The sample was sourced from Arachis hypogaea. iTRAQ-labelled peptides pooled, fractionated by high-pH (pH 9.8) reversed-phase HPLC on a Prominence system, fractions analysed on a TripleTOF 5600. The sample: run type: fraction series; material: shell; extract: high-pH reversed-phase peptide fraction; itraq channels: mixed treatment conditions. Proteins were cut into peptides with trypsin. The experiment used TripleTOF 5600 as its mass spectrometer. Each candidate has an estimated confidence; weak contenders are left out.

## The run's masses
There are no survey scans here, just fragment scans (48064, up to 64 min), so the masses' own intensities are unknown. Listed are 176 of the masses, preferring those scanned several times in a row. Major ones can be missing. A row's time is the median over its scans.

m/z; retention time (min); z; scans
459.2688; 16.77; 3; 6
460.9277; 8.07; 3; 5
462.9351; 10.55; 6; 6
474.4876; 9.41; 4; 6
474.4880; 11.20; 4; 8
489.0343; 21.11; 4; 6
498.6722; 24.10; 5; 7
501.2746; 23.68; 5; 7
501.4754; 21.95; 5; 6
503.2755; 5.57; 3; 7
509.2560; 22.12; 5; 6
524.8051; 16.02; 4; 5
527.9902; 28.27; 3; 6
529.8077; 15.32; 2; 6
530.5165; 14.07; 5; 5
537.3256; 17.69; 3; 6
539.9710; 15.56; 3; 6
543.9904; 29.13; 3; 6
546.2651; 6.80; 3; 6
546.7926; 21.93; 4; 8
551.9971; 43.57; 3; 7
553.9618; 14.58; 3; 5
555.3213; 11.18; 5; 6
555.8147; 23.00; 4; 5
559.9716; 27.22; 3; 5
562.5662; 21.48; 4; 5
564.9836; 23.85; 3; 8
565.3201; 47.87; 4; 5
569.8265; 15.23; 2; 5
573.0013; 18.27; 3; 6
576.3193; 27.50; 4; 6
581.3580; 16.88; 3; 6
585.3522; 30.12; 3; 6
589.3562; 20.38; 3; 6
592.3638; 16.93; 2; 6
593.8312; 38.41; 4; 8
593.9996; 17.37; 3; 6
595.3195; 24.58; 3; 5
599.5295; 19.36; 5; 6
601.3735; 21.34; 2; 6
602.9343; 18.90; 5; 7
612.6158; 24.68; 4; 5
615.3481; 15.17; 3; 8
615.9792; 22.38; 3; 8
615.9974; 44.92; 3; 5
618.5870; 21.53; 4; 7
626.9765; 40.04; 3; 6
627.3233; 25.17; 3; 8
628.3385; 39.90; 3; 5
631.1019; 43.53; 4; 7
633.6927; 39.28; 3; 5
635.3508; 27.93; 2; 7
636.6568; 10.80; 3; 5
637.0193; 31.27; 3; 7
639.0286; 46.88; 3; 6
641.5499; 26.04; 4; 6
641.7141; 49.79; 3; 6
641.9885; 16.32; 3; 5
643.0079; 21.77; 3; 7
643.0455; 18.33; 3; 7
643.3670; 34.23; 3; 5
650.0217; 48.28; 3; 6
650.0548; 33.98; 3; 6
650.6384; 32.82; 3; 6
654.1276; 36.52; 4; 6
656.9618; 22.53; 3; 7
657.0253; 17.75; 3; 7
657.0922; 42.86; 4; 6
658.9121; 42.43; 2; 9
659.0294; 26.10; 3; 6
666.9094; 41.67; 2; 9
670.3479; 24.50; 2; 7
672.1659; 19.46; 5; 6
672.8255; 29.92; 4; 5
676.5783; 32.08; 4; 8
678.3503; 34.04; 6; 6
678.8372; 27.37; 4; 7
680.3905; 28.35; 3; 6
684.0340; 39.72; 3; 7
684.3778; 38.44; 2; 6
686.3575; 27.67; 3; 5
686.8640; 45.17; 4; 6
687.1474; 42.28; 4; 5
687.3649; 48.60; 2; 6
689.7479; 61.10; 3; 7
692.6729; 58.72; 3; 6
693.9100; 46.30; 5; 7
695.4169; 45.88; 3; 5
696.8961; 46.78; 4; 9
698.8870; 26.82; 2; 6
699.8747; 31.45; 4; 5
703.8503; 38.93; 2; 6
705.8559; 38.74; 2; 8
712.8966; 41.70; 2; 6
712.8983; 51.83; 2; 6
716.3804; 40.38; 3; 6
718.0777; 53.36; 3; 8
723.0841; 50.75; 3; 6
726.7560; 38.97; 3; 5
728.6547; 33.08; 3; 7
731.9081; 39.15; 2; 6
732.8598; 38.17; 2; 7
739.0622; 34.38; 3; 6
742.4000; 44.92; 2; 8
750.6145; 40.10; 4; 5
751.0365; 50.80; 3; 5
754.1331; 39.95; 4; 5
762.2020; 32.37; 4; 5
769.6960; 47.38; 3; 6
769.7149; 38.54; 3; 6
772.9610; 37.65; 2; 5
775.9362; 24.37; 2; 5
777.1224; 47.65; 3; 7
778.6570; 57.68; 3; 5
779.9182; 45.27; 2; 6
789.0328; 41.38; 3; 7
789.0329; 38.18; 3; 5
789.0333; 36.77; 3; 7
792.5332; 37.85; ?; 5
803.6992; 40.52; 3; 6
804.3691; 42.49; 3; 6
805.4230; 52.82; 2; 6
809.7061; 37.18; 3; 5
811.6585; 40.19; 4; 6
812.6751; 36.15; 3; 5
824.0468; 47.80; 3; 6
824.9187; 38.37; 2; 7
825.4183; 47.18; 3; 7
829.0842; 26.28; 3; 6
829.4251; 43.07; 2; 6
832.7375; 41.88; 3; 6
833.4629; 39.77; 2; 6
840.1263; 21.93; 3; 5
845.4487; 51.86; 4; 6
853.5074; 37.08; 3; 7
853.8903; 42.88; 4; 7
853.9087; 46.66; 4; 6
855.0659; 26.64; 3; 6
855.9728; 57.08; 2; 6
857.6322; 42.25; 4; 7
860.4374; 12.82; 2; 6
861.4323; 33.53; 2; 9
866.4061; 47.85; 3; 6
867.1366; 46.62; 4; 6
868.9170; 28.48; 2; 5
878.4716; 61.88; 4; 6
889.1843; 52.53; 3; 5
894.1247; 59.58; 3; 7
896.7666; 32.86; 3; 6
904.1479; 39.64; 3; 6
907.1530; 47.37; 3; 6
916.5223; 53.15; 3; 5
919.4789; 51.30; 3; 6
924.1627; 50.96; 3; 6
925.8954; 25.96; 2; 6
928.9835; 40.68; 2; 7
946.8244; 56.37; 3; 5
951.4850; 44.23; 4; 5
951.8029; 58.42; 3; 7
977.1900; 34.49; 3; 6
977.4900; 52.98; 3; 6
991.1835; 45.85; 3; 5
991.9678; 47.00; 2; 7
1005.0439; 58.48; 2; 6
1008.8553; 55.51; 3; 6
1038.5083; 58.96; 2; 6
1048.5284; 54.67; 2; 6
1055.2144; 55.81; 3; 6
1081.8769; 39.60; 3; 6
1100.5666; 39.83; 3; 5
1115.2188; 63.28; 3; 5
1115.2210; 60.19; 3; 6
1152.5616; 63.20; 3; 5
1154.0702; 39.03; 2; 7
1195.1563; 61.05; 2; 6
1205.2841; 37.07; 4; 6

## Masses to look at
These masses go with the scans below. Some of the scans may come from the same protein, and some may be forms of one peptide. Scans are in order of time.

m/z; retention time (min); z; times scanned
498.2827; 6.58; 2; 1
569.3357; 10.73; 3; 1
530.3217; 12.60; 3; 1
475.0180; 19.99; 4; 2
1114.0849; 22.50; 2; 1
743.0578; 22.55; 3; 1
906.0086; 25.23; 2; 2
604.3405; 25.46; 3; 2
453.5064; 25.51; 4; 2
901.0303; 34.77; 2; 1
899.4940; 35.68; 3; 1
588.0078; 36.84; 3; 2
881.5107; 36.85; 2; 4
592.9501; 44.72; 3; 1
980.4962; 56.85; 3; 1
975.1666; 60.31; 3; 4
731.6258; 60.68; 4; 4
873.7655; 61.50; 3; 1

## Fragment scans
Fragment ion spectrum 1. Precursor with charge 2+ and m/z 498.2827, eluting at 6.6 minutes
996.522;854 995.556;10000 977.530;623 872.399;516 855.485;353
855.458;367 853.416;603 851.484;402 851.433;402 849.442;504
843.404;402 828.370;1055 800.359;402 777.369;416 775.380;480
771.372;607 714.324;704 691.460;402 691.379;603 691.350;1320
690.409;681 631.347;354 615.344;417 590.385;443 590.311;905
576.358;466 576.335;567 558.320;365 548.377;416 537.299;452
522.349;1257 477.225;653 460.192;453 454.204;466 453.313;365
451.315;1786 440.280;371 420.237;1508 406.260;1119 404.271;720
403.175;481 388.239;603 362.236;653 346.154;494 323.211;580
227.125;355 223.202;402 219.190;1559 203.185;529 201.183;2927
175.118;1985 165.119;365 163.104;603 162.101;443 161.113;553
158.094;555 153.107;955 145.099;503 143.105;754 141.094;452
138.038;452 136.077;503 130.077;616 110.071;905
Interpreted peaks: 175.118 [y1], 477.225 [y5], 590.311 [y6], 406.260 [b1], 576.358 [b3], 690.409 [b5], 158.094 [y1-NH3], 346.154 [y3-NH3], 403.175 [y4-NH3], 460.192 [y5-NH3], 548.377 [a3], 995.556 [precursor]
Peptide: (+304.21)-TLGGGMR (fair, 70%)
Protein: low-specificity L-threonine aldolase (Ahy_A06g027566, A0A445CP33), if the peptide is right

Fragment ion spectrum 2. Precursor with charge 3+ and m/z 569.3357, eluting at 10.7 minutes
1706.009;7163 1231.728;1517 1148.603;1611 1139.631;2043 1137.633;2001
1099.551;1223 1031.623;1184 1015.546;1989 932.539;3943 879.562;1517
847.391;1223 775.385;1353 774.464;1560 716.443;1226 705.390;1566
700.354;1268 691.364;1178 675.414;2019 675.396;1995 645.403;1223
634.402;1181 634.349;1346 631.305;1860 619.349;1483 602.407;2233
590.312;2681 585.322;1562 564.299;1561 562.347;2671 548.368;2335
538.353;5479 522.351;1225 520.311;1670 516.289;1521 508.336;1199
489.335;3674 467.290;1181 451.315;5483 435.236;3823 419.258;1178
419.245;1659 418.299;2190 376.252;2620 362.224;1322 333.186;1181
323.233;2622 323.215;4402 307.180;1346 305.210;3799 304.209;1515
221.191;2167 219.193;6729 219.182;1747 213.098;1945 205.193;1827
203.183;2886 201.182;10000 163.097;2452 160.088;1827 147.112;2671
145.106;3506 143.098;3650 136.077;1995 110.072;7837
Interpreted peaks: 451.315 [y1], 538.353 [y2], 675.414 [y3], 376.252 [b1], 489.335 [b2], 932.539 [b6], 1031.623 [b7], 619.349 [b9-H2O++], 1706.009 [precursor], 110.072 [Imm-H]
Peptide: (+304.21)-ALLQSDVHSK(+304.21) (firm, 99%)
Protein: 3'(2'),5'-bisphosphate nucleotidase (Ahy_B03g062042, A0A444ZSZ3)

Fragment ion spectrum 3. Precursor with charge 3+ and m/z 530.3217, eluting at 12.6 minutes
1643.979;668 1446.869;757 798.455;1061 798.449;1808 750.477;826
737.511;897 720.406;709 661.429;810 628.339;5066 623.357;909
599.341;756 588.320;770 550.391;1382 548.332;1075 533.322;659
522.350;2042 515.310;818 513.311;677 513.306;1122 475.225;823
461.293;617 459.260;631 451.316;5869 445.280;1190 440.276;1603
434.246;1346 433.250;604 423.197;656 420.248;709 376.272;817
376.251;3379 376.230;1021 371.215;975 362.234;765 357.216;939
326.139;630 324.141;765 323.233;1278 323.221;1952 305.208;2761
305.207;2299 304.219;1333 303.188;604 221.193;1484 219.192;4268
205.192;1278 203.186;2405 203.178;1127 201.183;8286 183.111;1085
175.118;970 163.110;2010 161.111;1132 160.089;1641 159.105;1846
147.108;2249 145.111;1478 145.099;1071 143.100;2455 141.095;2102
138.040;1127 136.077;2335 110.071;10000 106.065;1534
Interpreted peaks: 451.316 [y1], 550.391 [y2], 376.251 [b1], 513.311 [b2], 628.339 [b3], 371.215 [b4++], 798.449 [b5], 661.429 [y3-NH3], 110.071 [Imm-H]
Peptide: (+304.21)-AHDLGLQVK(+304.21) (firm, 99%)
Protein: aconitate hydratase (Ahy_A08g039624, A0A445BWT0)

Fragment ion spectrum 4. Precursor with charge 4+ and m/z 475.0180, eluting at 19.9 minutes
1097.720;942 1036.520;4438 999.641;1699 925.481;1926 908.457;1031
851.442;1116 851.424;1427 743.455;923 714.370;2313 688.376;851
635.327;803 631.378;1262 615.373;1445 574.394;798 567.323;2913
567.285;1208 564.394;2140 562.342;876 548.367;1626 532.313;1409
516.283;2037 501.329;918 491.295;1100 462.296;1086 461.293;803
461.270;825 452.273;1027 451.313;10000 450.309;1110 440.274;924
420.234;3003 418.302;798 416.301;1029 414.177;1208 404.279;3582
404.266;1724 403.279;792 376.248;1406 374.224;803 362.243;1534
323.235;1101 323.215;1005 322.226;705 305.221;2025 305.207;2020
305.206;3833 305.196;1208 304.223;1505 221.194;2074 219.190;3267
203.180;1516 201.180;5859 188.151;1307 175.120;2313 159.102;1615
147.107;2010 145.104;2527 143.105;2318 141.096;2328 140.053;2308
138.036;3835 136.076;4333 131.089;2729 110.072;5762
Interpreted peaks: 451.313 [y1], 564.394 [y2], 452.273 [b1], 714.370 [b3], 851.442 [b4], 908.457 [b5], 1036.520 [b6], 567.285 [b7++], 374.224 [y4-NH3++], 110.072 [Imm-H]
Peptide: (+304.21)-FN(+0.98)FHGQPAELK(+304.21) (firm, 98%)
Protein: aconitate hydratase (Ahy_A08g039624, A0A445BWT0)

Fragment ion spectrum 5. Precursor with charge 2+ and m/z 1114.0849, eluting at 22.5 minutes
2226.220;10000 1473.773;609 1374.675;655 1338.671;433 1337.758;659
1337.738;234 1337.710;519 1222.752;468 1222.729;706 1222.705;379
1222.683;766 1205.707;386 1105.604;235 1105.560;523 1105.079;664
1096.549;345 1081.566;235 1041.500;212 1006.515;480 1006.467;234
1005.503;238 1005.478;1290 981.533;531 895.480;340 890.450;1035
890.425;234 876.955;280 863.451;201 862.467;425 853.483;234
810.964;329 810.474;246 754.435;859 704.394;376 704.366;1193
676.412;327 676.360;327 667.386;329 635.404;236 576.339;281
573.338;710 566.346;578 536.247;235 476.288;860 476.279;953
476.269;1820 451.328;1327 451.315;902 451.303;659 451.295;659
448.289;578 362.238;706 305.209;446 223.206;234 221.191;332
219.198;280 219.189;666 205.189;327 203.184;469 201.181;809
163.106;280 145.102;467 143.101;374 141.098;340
Interpreted peaks: 451.315 [y1], 566.346 [y2], 667.386 [y3], 754.435 [y4], 853.483 [y5], 981.533 [y6], 1222.705 [y8], 1337.710 [y9], 362.238 [b1], 476.279 [b2], 573.338 [b3], 704.366 [b4], 890.450 [b5], 1005.478 [b6], 1374.675 [b9], 1473.773 [b10], 448.289 [a2], 1105.079 [precursor-H2O++], 1105.560 [precursor-NH3++]
Peptide: (+304.21)-GNPMWN(+0.98)QLQVSTDK(+304.21) (firm, 99%)
Protein: a variant or close relative of aconitate hydratase (Ahy_A08g039624, A0A445BWT0)

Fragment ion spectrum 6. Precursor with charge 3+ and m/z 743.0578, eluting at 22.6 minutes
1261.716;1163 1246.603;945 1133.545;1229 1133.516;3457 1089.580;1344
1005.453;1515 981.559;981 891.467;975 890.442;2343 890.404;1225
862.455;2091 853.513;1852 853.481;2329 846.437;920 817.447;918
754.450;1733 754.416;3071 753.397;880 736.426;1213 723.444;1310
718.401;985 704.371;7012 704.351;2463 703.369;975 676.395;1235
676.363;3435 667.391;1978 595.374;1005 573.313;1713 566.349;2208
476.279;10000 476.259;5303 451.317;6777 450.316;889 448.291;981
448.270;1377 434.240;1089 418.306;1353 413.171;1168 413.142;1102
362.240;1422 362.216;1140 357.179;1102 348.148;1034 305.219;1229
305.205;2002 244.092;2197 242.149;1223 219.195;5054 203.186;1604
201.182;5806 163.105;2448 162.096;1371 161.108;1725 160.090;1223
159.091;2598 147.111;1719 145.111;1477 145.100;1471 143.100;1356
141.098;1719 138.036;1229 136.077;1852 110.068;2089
The same neutral mass as scan 5, in a different charge state and at about the same time. The peaks in common include scan 5's b1, b2, b4, b5, y1, y2, y3 and y5.
Interpreted peaks: 451.317 [y1], 566.349 [y2], 667.391 [y3], 754.416 [y4], 853.481 [y5], 981.559 [y6], 362.240 [b1], 476.279 [b2], 704.371 [b4], 890.442 [b5], 1133.545 [b7], 1246.603 [b8], 736.426 [y4-H2O], 753.397 [y10-H2O++], 448.291 [a2], 862.455 [a5], 357.179 [N(+0.98)QL internal], 159.091 [Imm-W]
Peptide: (+304.21)-GNPMWN(+0.98)QLQVSTDK(+304.21) (fair, 70%); else (+304.21)-GNPMWNQ(+0.98)LQVSTDK(+304.21) (speculative, 30%)
Protein: a variant or close relative of aconitate hydratase (Ahy_A08g039624, A0A445BWT0)

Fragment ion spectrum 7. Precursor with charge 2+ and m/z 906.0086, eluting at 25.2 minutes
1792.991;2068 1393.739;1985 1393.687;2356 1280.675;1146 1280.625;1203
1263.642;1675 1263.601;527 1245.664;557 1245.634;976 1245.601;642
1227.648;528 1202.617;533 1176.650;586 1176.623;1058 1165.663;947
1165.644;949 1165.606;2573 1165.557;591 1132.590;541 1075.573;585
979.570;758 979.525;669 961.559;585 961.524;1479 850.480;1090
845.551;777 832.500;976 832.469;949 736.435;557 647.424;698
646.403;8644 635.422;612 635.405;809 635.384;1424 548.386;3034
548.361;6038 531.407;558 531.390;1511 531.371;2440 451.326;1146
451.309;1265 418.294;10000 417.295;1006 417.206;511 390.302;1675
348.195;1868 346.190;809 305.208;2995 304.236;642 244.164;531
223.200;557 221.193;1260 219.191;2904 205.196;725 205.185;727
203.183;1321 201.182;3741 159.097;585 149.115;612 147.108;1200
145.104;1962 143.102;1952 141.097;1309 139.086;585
Interpreted peaks: 451.326 [y1], 548.361 [y2], 635.405 [y3], 736.435 [y4], 850.480 [y5], 979.525 [y6], 1165.606 [y7], 1280.625 [y8], 1393.739 [y9], 418.294 [b1], 531.390 [b2], 646.403 [b3], 832.500 [b4], 961.524 [b5], 1075.573 [b6], 1176.623 [b7], 1263.642 [b8], 832.469 [y5-H2O], 1263.601 [y8-NH3], 1245.634 [b8-H2O], 390.302 [a1]
Peptide: (+304.21)-IIDWENTSPK(+304.21) (firm, 99%)
Protein: a variant or close relative of aconitate hydratase (Ahy_A08g039624, A0A445BWT0)

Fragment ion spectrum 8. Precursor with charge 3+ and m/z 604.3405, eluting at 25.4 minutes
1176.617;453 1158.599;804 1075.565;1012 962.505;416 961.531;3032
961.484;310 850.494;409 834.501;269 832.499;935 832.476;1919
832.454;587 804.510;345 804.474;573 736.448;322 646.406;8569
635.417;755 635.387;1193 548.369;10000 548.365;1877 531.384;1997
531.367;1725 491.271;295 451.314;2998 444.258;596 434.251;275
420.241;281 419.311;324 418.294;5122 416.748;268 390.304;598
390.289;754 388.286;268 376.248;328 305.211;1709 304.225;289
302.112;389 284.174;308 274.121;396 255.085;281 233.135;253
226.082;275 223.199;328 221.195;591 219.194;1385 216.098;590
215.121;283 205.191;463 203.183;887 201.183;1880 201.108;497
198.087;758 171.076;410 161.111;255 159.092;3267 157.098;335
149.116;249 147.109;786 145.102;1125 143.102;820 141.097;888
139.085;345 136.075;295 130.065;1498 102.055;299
The same neutral mass as scan 7, at another charge and at about the same time. Shared peaks include that scan's b3, b5, b6, b7, y1, y2, y4 and y5.
Interpreted peaks: 451.314 [y1], 548.369 [y2], 736.448 [y4], 850.494 [y5], 418.294 [b1], 531.384 [b2], 646.406 [b3], 832.476 [b4], 961.531 [b5], 1075.565 [b6], 1176.617 [b7], 416.748 [y5-H2O++], 962.505 [y6-NH3], 1158.599 [b7-H2O], 390.304 [a1], 198.087 [NT-H2O internal], 216.098 [NT internal], 302.112 [DW internal], 102.055 [Imm-E], 159.092 [Imm-W], 305.211 [intact tag]
Peptide: (+304.21)-IIDWENTSPK(+304.21) (firm, 99%)
Protein: a variant or close relative of aconitate hydratase (Ahy_A08g039624, A0A445BWT0)

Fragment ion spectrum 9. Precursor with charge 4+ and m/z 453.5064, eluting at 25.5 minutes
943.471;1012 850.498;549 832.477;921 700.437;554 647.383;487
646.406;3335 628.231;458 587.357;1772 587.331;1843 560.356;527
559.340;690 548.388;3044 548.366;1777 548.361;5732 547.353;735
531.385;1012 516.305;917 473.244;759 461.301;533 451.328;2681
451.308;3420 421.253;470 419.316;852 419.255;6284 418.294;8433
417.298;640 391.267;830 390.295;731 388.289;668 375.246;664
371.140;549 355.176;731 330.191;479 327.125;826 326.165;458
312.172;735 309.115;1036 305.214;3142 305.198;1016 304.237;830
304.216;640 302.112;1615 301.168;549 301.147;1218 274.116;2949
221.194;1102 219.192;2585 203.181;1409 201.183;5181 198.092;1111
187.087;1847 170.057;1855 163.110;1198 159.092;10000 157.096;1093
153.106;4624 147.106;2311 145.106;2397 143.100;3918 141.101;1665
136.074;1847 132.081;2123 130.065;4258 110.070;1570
Same neutral mass as scan 8, in a different charge state and at about the same time. The peaks in common include that scan's b1, b2, b3, b4, y2 and y5.
Interpreted peaks: 548.366 [y2], 850.498 [y5], 418.294 [b1], 531.385 [b2], 646.406 [b3], 832.477 [b4], 390.295 [a1], 159.092 [Imm-W]
Peptide: (+304.21)-IIDWENTSPK(+304.21) (firm, 99%)
Protein: a variant or close relative of aconitate hydratase (Ahy_A08g039624, A0A445BWT0)

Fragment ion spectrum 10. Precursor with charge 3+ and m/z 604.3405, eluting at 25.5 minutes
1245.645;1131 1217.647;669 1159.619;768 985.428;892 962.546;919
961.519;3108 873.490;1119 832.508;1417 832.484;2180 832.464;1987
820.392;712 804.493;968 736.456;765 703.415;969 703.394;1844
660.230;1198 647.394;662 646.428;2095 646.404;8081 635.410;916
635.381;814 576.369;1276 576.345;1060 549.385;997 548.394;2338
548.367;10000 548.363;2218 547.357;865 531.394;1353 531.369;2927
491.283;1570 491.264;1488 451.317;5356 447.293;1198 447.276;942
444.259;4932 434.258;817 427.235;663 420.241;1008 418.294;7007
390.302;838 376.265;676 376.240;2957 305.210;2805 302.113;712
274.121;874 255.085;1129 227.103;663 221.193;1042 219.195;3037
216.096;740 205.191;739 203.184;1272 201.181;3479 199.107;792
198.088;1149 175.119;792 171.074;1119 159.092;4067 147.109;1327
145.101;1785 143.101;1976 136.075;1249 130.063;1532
Same precursor as scan 8 and at about the same time. The peaks in common include scan 8's b1, b3, b4, b5, y1, y2 and y4.
Interpreted peaks: 451.317 [y1], 548.367 [y2], 635.410 [y3], 736.456 [y4], 418.294 [b1], 646.404 [b3], 832.484 [b4], 961.519 [b5], 1245.645 [b8-H2O], 390.302 [a1], 804.493 [a4], 159.092 [Imm-W], 305.210 [intact tag]
Peptide: (+304.21)-IIDWENTSPK(+304.21) (firm, 99%)
Protein: a variant or close relative of aconitate hydratase (Ahy_A08g039624, A0A445BWT0)

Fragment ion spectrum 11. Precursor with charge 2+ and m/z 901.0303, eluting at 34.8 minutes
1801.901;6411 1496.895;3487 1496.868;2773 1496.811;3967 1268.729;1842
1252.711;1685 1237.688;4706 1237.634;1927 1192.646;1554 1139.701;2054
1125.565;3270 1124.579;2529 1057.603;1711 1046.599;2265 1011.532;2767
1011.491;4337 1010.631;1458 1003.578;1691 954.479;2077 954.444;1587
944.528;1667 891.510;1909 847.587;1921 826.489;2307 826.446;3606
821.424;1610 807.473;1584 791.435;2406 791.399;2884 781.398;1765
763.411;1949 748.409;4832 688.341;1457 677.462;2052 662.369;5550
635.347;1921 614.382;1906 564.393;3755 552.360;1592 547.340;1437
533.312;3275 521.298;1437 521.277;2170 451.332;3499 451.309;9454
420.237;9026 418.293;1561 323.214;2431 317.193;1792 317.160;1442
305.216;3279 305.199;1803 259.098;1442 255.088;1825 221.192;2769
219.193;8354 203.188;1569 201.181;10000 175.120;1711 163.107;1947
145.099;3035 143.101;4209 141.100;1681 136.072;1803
Interpreted peaks: 564.393 [y2], 847.587 [y5], 1139.701 [y7], 1268.729 [y8], 420.237 [b1], 662.369 [b3], 791.399 [b4], 954.479 [b5], 1011.491 [b6], 1124.579 [b7], 763.411 [a4]
Peptide: (+304.21)-DLEEYGILLK(+304.21) (firm, 99%)
Protein: low-specificity L-threonine aldolase (Ahy_A06g027566, A0A445CP33)

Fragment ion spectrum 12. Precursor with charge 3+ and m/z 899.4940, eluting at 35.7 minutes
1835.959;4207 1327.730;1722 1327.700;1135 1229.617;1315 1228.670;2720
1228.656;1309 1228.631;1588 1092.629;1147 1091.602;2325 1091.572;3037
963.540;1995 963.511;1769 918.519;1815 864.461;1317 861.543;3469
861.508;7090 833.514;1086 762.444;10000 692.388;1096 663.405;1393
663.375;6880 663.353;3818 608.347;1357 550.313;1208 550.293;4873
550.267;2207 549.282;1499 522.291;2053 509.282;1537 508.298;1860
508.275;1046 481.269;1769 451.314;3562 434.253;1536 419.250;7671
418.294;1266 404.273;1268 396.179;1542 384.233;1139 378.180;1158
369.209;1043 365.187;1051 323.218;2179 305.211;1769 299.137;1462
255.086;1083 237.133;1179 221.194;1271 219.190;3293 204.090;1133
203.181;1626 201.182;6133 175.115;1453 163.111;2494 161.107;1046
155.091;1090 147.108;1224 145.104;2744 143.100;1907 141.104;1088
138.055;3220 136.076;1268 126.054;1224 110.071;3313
Interpreted peaks: 175.115 [y1], 864.461 [y7], 963.511 [y8], 1091.572 [y9], 1228.631 [y10], 1327.700 [y11], 1835.959 [y17], 419.250 [b1], 550.293 [b2], 663.375 [b3], 762.444 [b4], 861.508 [b5], 522.291 [a2], 833.514 [a5], 110.071 [Imm-H], 136.076 [Imm-Y], 305.211 [intact tag]
Peptide: (+304.21)-NMLVVPPGSGIVHQVNLEYLGR (firm, 99%)
Protein: aconitate hydratase (Ahy_A08g039624, A0A445BWT0)

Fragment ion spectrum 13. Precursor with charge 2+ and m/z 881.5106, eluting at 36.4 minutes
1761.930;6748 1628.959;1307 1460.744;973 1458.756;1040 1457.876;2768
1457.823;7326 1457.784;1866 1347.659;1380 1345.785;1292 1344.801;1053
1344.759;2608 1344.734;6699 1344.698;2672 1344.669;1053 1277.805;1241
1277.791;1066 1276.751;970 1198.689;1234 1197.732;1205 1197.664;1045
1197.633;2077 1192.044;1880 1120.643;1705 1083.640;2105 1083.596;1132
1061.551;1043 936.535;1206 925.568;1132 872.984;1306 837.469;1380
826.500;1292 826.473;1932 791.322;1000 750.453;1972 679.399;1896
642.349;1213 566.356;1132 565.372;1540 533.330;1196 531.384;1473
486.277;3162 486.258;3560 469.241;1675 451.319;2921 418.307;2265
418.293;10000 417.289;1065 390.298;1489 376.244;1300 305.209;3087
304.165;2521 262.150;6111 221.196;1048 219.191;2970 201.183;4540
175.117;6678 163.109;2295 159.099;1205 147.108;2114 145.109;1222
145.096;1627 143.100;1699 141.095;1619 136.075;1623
Interpreted peaks: 175.117 [y1], 486.258 [y4], 642.349 [y6], 826.473 [y8], 1083.596 [y11], 1197.664 [y12], 1344.734 [y13], 418.293 [b1], 565.372 [b2], 679.399 [b3], 750.453 [b4], 837.469 [b5], 936.535 [b6], 1120.643 [b8], 1276.751 [b10], 469.241 [y4-NH3], 390.298 [a1], 872.984 [precursor-NH3++], 305.209 [intact tag]
Peptide: (+304.21)-IFNASVALGVPVDR (firm, 99%)
Protein: low-specificity L-threonine aldolase (Ahy_A06g027566, A0A445CP33)

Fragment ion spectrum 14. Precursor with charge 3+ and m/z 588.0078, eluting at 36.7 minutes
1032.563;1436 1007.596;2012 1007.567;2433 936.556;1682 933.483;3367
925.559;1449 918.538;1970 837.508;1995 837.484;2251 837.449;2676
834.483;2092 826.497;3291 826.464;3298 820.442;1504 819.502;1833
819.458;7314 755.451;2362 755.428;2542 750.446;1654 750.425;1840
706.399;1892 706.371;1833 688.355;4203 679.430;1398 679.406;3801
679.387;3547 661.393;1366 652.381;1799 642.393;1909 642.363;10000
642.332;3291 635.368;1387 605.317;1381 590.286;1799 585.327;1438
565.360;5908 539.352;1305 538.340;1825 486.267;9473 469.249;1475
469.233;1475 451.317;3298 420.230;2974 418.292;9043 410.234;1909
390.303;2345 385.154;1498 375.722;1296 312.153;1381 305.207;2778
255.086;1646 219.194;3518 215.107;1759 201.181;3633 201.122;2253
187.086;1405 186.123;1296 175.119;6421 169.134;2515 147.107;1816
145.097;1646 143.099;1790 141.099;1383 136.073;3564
The same neutral mass as scan 13, at another charge and at about the same time. The peaks in common include that scan's b3, b4, b5, b6, y1, y4, y6 and y8.
Interpreted peaks: 175.119 [y1], 486.267 [y4], 585.327 [y5], 642.363 [y6], 755.451 [y7], 826.464 [y8], 925.559 [y9], 418.292 [b1], 565.360 [b2], 679.406 [b3], 750.446 [b4], 837.484 [b5], 936.556 [b6], 1007.596 [b7], 469.233 [y4-NH3], 661.393 [b3-H2O], 819.458 [b5-H2O], 820.442 [b5-NH3], 918.538 [b6-H2O], 390.303 [a1], 312.153 [PVD internal]
Peptide: (+304.21)-IFNASVALGVPVDR (firm, 99%)
Protein: low-specificity L-threonine aldolase (Ahy_A06g027566, A0A445CP33)

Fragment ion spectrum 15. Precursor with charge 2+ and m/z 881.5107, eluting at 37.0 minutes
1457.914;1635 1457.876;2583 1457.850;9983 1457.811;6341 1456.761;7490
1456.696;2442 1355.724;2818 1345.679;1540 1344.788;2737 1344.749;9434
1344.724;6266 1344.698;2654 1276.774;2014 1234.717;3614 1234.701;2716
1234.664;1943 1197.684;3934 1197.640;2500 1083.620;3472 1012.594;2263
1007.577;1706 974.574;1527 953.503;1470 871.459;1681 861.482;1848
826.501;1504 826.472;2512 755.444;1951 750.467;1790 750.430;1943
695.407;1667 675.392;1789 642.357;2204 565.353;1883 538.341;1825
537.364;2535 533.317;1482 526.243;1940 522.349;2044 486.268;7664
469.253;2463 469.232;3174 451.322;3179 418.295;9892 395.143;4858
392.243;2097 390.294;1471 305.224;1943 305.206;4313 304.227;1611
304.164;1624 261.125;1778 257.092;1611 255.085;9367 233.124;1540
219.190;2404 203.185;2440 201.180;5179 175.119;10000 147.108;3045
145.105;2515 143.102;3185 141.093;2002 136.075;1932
Same precursor as scan 13. The peaks in common include scan 13's b10, y1, y4, y6, y8, y11, y12 and y13.
Interpreted peaks: 175.119 [y1], 486.268 [y4], 642.357 [y6], 755.444 [y7], 826.472 [y8], 1012.594 [y10], 1083.620 [y11], 1197.640 [y12], 1344.724 [y13], 418.295 [b1], 750.430 [b4], 1007.577 [b7], 1276.774 [b10], 469.232 [y4-NH3], 533.317 [y11-H2O++], 390.294 [a1], 537.364 [a2]
Peptide: (+304.21)-IFNASVALGVPVDR (firm, 99%)
Protein: low-specificity L-threonine aldolase (Ahy_A06g027566, A0A445CP33)

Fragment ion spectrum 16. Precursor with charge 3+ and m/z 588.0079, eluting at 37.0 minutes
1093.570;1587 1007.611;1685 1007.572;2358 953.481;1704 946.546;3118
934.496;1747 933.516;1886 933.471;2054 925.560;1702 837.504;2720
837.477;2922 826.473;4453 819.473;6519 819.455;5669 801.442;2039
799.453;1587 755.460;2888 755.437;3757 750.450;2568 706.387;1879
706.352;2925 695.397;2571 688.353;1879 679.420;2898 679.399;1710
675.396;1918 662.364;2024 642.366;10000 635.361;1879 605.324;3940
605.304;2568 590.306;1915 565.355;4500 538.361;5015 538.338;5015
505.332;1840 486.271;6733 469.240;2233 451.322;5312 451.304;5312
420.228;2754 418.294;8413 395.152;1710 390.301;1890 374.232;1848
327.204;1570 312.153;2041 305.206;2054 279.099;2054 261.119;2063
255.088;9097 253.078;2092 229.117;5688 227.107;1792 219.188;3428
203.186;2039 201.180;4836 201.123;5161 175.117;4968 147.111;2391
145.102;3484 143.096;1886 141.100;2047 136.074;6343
The same precursor as scan 14 and at about the same time. Recurring here: that scan's b4, b5, y1, y4, y6, y7, y8 and y9.
Interpreted peaks: 175.117 [y1], 486.271 [y4], 642.366 [y6], 755.437 [y7], 826.473 [y8], 925.560 [y9], 418.294 [b1], 565.355 [b2], 679.399 [b3], 750.450 [b4], 837.477 [b5], 1007.572 [b7], 469.240 [y4-NH3], 819.473 [b5-H2O], 390.301 [a1], 312.153 [PVD internal]
Peptide: (+304.21)-IFNASVALGVPVDR (firm, 99%)
Protein: low-specificity L-threonine aldolase (Ahy_A06g027566, A0A445CP33)

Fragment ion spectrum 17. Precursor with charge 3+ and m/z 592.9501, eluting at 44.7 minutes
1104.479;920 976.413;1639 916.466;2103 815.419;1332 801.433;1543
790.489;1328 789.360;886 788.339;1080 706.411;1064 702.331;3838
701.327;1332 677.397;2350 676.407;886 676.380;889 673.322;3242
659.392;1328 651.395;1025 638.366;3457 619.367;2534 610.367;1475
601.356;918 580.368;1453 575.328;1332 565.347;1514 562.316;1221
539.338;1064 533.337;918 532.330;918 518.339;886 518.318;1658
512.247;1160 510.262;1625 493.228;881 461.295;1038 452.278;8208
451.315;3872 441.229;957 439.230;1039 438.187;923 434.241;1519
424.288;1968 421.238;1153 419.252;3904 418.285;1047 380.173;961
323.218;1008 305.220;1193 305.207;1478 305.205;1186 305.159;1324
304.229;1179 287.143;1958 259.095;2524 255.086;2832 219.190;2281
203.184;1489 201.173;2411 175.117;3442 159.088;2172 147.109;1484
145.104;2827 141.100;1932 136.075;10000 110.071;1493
Interpreted peaks: 175.117 [y1], 673.322 [y5], 788.339 [y6], 976.413 [y8], 452.278 [b1], 638.366 [b2], 801.433 [b3], 305.159 [y2-NH3], 493.228 [y4-NH3], 424.288 [a1], 610.367 [a2], 136.075 [Imm-Y]
Peptide: (+304.21)-FWYSTDYGMFR (fair, 80%)
Protein: Purple acid phosphatase (Ahy_A01g002369, A0A445EQL7), if the peptide is right

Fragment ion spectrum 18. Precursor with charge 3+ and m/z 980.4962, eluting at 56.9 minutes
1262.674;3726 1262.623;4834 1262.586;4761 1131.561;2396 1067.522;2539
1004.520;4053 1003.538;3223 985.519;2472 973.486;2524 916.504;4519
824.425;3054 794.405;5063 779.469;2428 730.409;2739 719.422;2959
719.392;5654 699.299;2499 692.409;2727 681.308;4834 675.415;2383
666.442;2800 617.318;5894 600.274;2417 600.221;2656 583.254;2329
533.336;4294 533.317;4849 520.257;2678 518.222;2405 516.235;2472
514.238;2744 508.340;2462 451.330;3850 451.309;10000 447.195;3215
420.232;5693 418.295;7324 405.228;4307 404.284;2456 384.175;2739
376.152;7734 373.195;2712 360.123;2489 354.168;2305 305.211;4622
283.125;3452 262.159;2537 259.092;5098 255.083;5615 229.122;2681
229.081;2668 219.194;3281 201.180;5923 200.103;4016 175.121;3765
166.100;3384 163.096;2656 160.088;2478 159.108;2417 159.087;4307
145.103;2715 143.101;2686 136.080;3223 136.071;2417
Interpreted peaks: 175.121 [y1], 681.308 [y5], 1067.522 [y9], 420.232 [b1], 533.317 [b2], 719.392 [b3], 1004.520 [b6], 1262.623 [b8], 305.211 [intact tag]
Peptide: (+304.21)-DIWPSTEEIAQAVQSSVLPDM(+15.99)FR (good, 90%)
Protein: aconitate hydratase (Ahy_A08g039624, A0A445BWT0)

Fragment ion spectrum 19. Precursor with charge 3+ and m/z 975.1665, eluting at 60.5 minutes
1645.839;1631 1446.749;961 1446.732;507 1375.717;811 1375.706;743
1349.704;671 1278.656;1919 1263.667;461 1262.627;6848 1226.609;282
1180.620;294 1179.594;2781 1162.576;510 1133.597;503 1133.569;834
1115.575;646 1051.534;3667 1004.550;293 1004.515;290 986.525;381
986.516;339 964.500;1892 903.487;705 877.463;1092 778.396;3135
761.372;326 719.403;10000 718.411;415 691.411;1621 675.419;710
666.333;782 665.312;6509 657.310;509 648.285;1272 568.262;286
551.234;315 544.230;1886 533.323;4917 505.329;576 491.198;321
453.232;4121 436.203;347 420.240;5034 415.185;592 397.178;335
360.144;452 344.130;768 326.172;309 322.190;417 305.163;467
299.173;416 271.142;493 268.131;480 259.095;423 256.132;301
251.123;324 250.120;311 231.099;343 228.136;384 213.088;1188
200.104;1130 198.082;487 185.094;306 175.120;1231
Against scan 18, this peptide measures about 15.99 Da lighter. Recurring here: that scan's b1, b2, b3, b8 and y1. Shifted by that mass: that scan's y5 to 665.312, y9 to 1051.534.
Interpreted peaks: 175.120 [y1], 322.190 [y2], 453.232 [y3], 568.262 [y4], 665.312 [y5], 778.396 [y6], 877.463 [y7], 964.500 [y8], 1051.534 [y9], 1179.594 [y10], 1278.656 [y11], 1349.704 [y12], 420.240 [b1], 533.323 [b2], 719.403 [b3], 903.487 [b5], 1004.550 [b6], 1133.569 [b7], 1262.627 [b8], 1375.706 [b9], 1446.749 [b10], 1645.839 [b12], 305.163 [y2-NH3], 436.203 [y3-NH3], 551.234 [y4-NH3], 648.285 [y5-NH3], 761.372 [y6-NH3], 1162.576 [y10-NH3], 666.333 [y12-H2O++], 986.525 [b6-H2O], 1115.575 [b7-H2O], 505.329 [a2], 691.411 [a3], 185.094 [PS internal], 200.104 [AQ internal], 213.088 [PD internal], 228.136 [VQ internal], 231.099 [TE internal], 259.095 [EE internal], 271.142 [AQA internal], 299.173 [QAV internal], 326.172 [LPD internal], 344.130 [PDM internal], 360.144 [TEE internal], 415.185 [PSTE internal], 491.198 [PDMF internal], 544.230 [PSTEE internal], 657.310 [PSTEEI internal]
Peptide: (+304.21)-DIWPSTEEIAQAVQSSVLPDMFR (firm, 99%)
Protein: aconitate hydratase (Ahy_A08g039624, A0A445BWT0)

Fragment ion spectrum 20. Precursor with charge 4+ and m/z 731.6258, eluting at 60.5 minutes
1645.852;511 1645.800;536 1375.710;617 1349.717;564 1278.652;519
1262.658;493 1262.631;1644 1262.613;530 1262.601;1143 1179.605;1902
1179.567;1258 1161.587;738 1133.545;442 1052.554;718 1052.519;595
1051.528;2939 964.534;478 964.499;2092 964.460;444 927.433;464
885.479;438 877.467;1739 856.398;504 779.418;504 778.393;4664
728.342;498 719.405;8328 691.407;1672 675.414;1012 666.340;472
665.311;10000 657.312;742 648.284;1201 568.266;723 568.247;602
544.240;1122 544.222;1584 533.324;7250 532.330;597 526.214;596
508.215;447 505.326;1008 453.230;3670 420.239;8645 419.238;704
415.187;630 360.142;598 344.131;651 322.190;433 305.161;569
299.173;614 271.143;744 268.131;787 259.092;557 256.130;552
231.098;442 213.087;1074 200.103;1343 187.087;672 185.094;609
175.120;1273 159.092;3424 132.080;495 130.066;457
The same neutral mass as scan 19, at another charge and at about the same time. Recurring here: scan 19's y2, y3, y5, y6, y7, y8, y9 and y11.
Interpreted peaks: 175.120 [y1], 322.190 [y2], 453.230 [y3], 568.247 [y4], 665.311 [y5], 778.393 [y6], 877.467 [y7], 964.499 [y8], 1051.528 [y9], 1179.567 [y10], 1278.652 [y11], 420.239 [b1], 533.324 [b2], 719.405 [b3], 1262.613 [b8], 1375.710 [b9], 1645.852 [b12], 305.161 [y2-NH3], 648.284 [y5-NH3], 1161.587 [y10-H2O], 666.340 [y12-H2O++], 885.479 [b5-H2O], 505.326 [a2], 691.407 [a3], 185.094 [PS internal], 200.103 [AQ internal], 213.087 [PD internal], 231.098 [TE internal], 259.092 [EE internal], 271.143 [AQA internal], 299.173 [QAV internal], 344.131 [PDM internal], 360.142 [TEE internal], 415.187 [PSTE internal], 657.312 [PSTEEI internal], 159.092 [Imm-W]
Peptide: (+304.21)-DIWPSTEEIAQAVQSSVLPDMFR (firm, 99%)
Protein: aconitate hydratase (Ahy_A08g039624, A0A445BWT0)

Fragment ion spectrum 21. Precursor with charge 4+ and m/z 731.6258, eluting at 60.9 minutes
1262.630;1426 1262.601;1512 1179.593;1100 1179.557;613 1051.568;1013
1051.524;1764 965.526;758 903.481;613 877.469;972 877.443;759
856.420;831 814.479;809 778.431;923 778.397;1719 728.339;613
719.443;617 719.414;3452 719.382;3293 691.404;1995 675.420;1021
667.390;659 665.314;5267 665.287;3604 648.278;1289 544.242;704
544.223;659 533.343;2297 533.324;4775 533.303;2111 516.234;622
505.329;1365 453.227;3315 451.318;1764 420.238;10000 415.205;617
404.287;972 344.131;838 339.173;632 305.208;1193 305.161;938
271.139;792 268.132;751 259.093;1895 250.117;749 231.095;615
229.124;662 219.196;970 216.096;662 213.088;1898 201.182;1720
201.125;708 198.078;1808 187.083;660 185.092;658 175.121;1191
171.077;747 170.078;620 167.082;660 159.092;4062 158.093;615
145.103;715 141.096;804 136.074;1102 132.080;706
Same precursor as scan 20 and at about the same time. Recurring here: that scan's b8, y1, y3, y5, y6, y7, y9 and y10.
Interpreted peaks: 175.121 [y1], 453.227 [y3], 665.314 [y5], 778.397 [y6], 877.469 [y7], 1051.524 [y9], 1179.593 [y10], 420.238 [b1], 533.324 [b2], 719.414 [b3], 903.481 [b5], 1262.630 [b8], 158.093 [y1-NH3], 305.161 [y2-NH3], 648.278 [y5-NH3], 505.329 [a2], 691.404 [a3], 167.082 [PS-H2O internal], 185.092 [PS internal], 213.088 [PD internal], 259.093 [EE internal], 344.131 [PDM internal], 159.092 [Imm-W]
Peptide: (+304.21)-DIWPSTEEIAQAVQSSVLPDMFR (firm, 99%)
Protein: aconitate hydratase (Ahy_A08g039624, A0A445BWT0)

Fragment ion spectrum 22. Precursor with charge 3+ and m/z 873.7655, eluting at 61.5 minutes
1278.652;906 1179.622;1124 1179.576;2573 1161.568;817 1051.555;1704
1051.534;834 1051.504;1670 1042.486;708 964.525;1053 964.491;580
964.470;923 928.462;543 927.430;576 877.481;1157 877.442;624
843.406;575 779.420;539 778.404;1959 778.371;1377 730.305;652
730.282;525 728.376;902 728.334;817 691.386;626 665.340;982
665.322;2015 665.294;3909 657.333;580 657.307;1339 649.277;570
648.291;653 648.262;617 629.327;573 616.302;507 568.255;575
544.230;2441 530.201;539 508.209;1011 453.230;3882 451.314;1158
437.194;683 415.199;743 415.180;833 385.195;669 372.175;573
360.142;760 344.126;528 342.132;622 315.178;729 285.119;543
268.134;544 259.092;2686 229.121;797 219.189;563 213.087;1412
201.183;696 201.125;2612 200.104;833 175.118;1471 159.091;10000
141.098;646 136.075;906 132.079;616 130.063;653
Relative to scan 20, this peptide measures about 304.20 Da lighter. Recurring here: that scan's y1, y3, y4, y6, y8, y9, y10 and y11. Moved by the same mass: scan 20's b2 to 229.121, b3 to 415.199.
Interpreted peaks: 175.118 [y1], 453.230 [y3], 568.255 [y4], 778.404 [y6], 964.491 [y8], 1051.534 [y9], 1179.576 [y10], 1278.652 [y11], 229.121 [b2], 415.199 [b3], 648.291 [y5-NH3], 1161.568 [y10-H2O], 201.125 [a2], 342.132 [TEE-H2O internal], 344.126 [PDM internal], 360.142 [TEE internal], 372.175 [EEI internal], 415.180 [PSTE internal], 657.307 [PSTEEI internal], 159.091 [Imm-W]
Peptide: DIWPSTEEIAQAVQSSVLPDMFR (good, 90%)
Protein: aconitate hydratase (Ahy_A08g039624, A0A445BWT0)

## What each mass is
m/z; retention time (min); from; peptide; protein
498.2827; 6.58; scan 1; (+304.21)-TLGGGMR (uncertain); low-specificity L-threonine aldolase (A0A445CP33), if the peptide is right
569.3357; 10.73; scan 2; (+304.21)-ALLQSDVHSK(+304.21); 3'(2'),5'-bisphosphate nucleotidase (A0A444ZSZ3)
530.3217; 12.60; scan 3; (+304.21)-AHDLGLQVK(+304.21); aconitate hydratase (A0A445BWT0)
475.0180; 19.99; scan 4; (+304.21)-FN(+0.98)FHGQPAELK(+304.21); aconitate hydratase (A0A445BWT0)
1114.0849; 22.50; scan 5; (+304.21)-GNPMWN(+0.98)QLQVSTDK(+304.21); a variant or close relative of aconitate hydratase (A0A445BWT0)
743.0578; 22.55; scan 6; (+304.21)-GNPMWN(+0.98)QLQVSTDK(+304.21) (site uncertain); a variant or close relative of aconitate hydratase (A0A445BWT0)
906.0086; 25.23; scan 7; (+304.21)-IIDWENTSPK(+304.21); a variant or close relative of aconitate hydratase (A0A445BWT0)
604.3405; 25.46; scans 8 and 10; (+304.21)-IIDWENTSPK(+304.21); a variant or close relative of aconitate hydratase (A0A445BWT0)
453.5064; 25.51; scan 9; (+304.21)-IIDWENTSPK(+304.21); a variant or close relative of aconitate hydratase (A0A445BWT0)
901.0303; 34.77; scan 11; (+304.21)-DLEEYGILLK(+304.21); low-specificity L-threonine aldolase (A0A445CP33)
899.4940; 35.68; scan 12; (+304.21)-NMLVVPPGSGIVHQVNLEYLGR; aconitate hydratase (A0A445BWT0)
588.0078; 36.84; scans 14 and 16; (+304.21)-IFNASVALGVPVDR; low-specificity L-threonine aldolase (A0A445CP33)
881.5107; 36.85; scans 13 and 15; (+304.21)-IFNASVALGVPVDR; low-specificity L-threonine aldolase (A0A445CP33)
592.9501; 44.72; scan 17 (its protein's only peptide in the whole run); (+304.21)-FWYSTDYGMFR (uncertain); Purple acid phosphatase (A0A445EQL7), if the peptide is right (rests on one peptide)
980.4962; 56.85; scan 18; (+304.21)-DIWPSTEEIAQAVQSSVLPDM(+15.99)FR; aconitate hydratase (A0A445BWT0)
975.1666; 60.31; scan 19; (+304.21)-DIWPSTEEIAQAVQSSVLPDMFR; aconitate hydratase (A0A445BWT0)
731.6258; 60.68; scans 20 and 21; (+304.21)-DIWPSTEEIAQAVQSSVLPDMFR; aconitate hydratase (A0A445BWT0)
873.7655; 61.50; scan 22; DIWPSTEEIAQAVQSSVLPDMFR; aconitate hydratase (A0A445BWT0)

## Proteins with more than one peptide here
- Scans 3, 4, 5, 6, 7, 8, 9, 10, 12, 18, 19, 20, 21 and 22: 6 peptides of aconitate hydratase (Ahy_A08g039624, A0A445BWT0) or of its close relatives.
- Scans 11, 13, 14, 15 and 16: 2 peptides of low-specificity L-threonine aldolase (Ahy_A06g027566, A0A445CP33). These scans cover residues 180-193 and 309-318 of its 358 residues. Scan 1 may belong here too.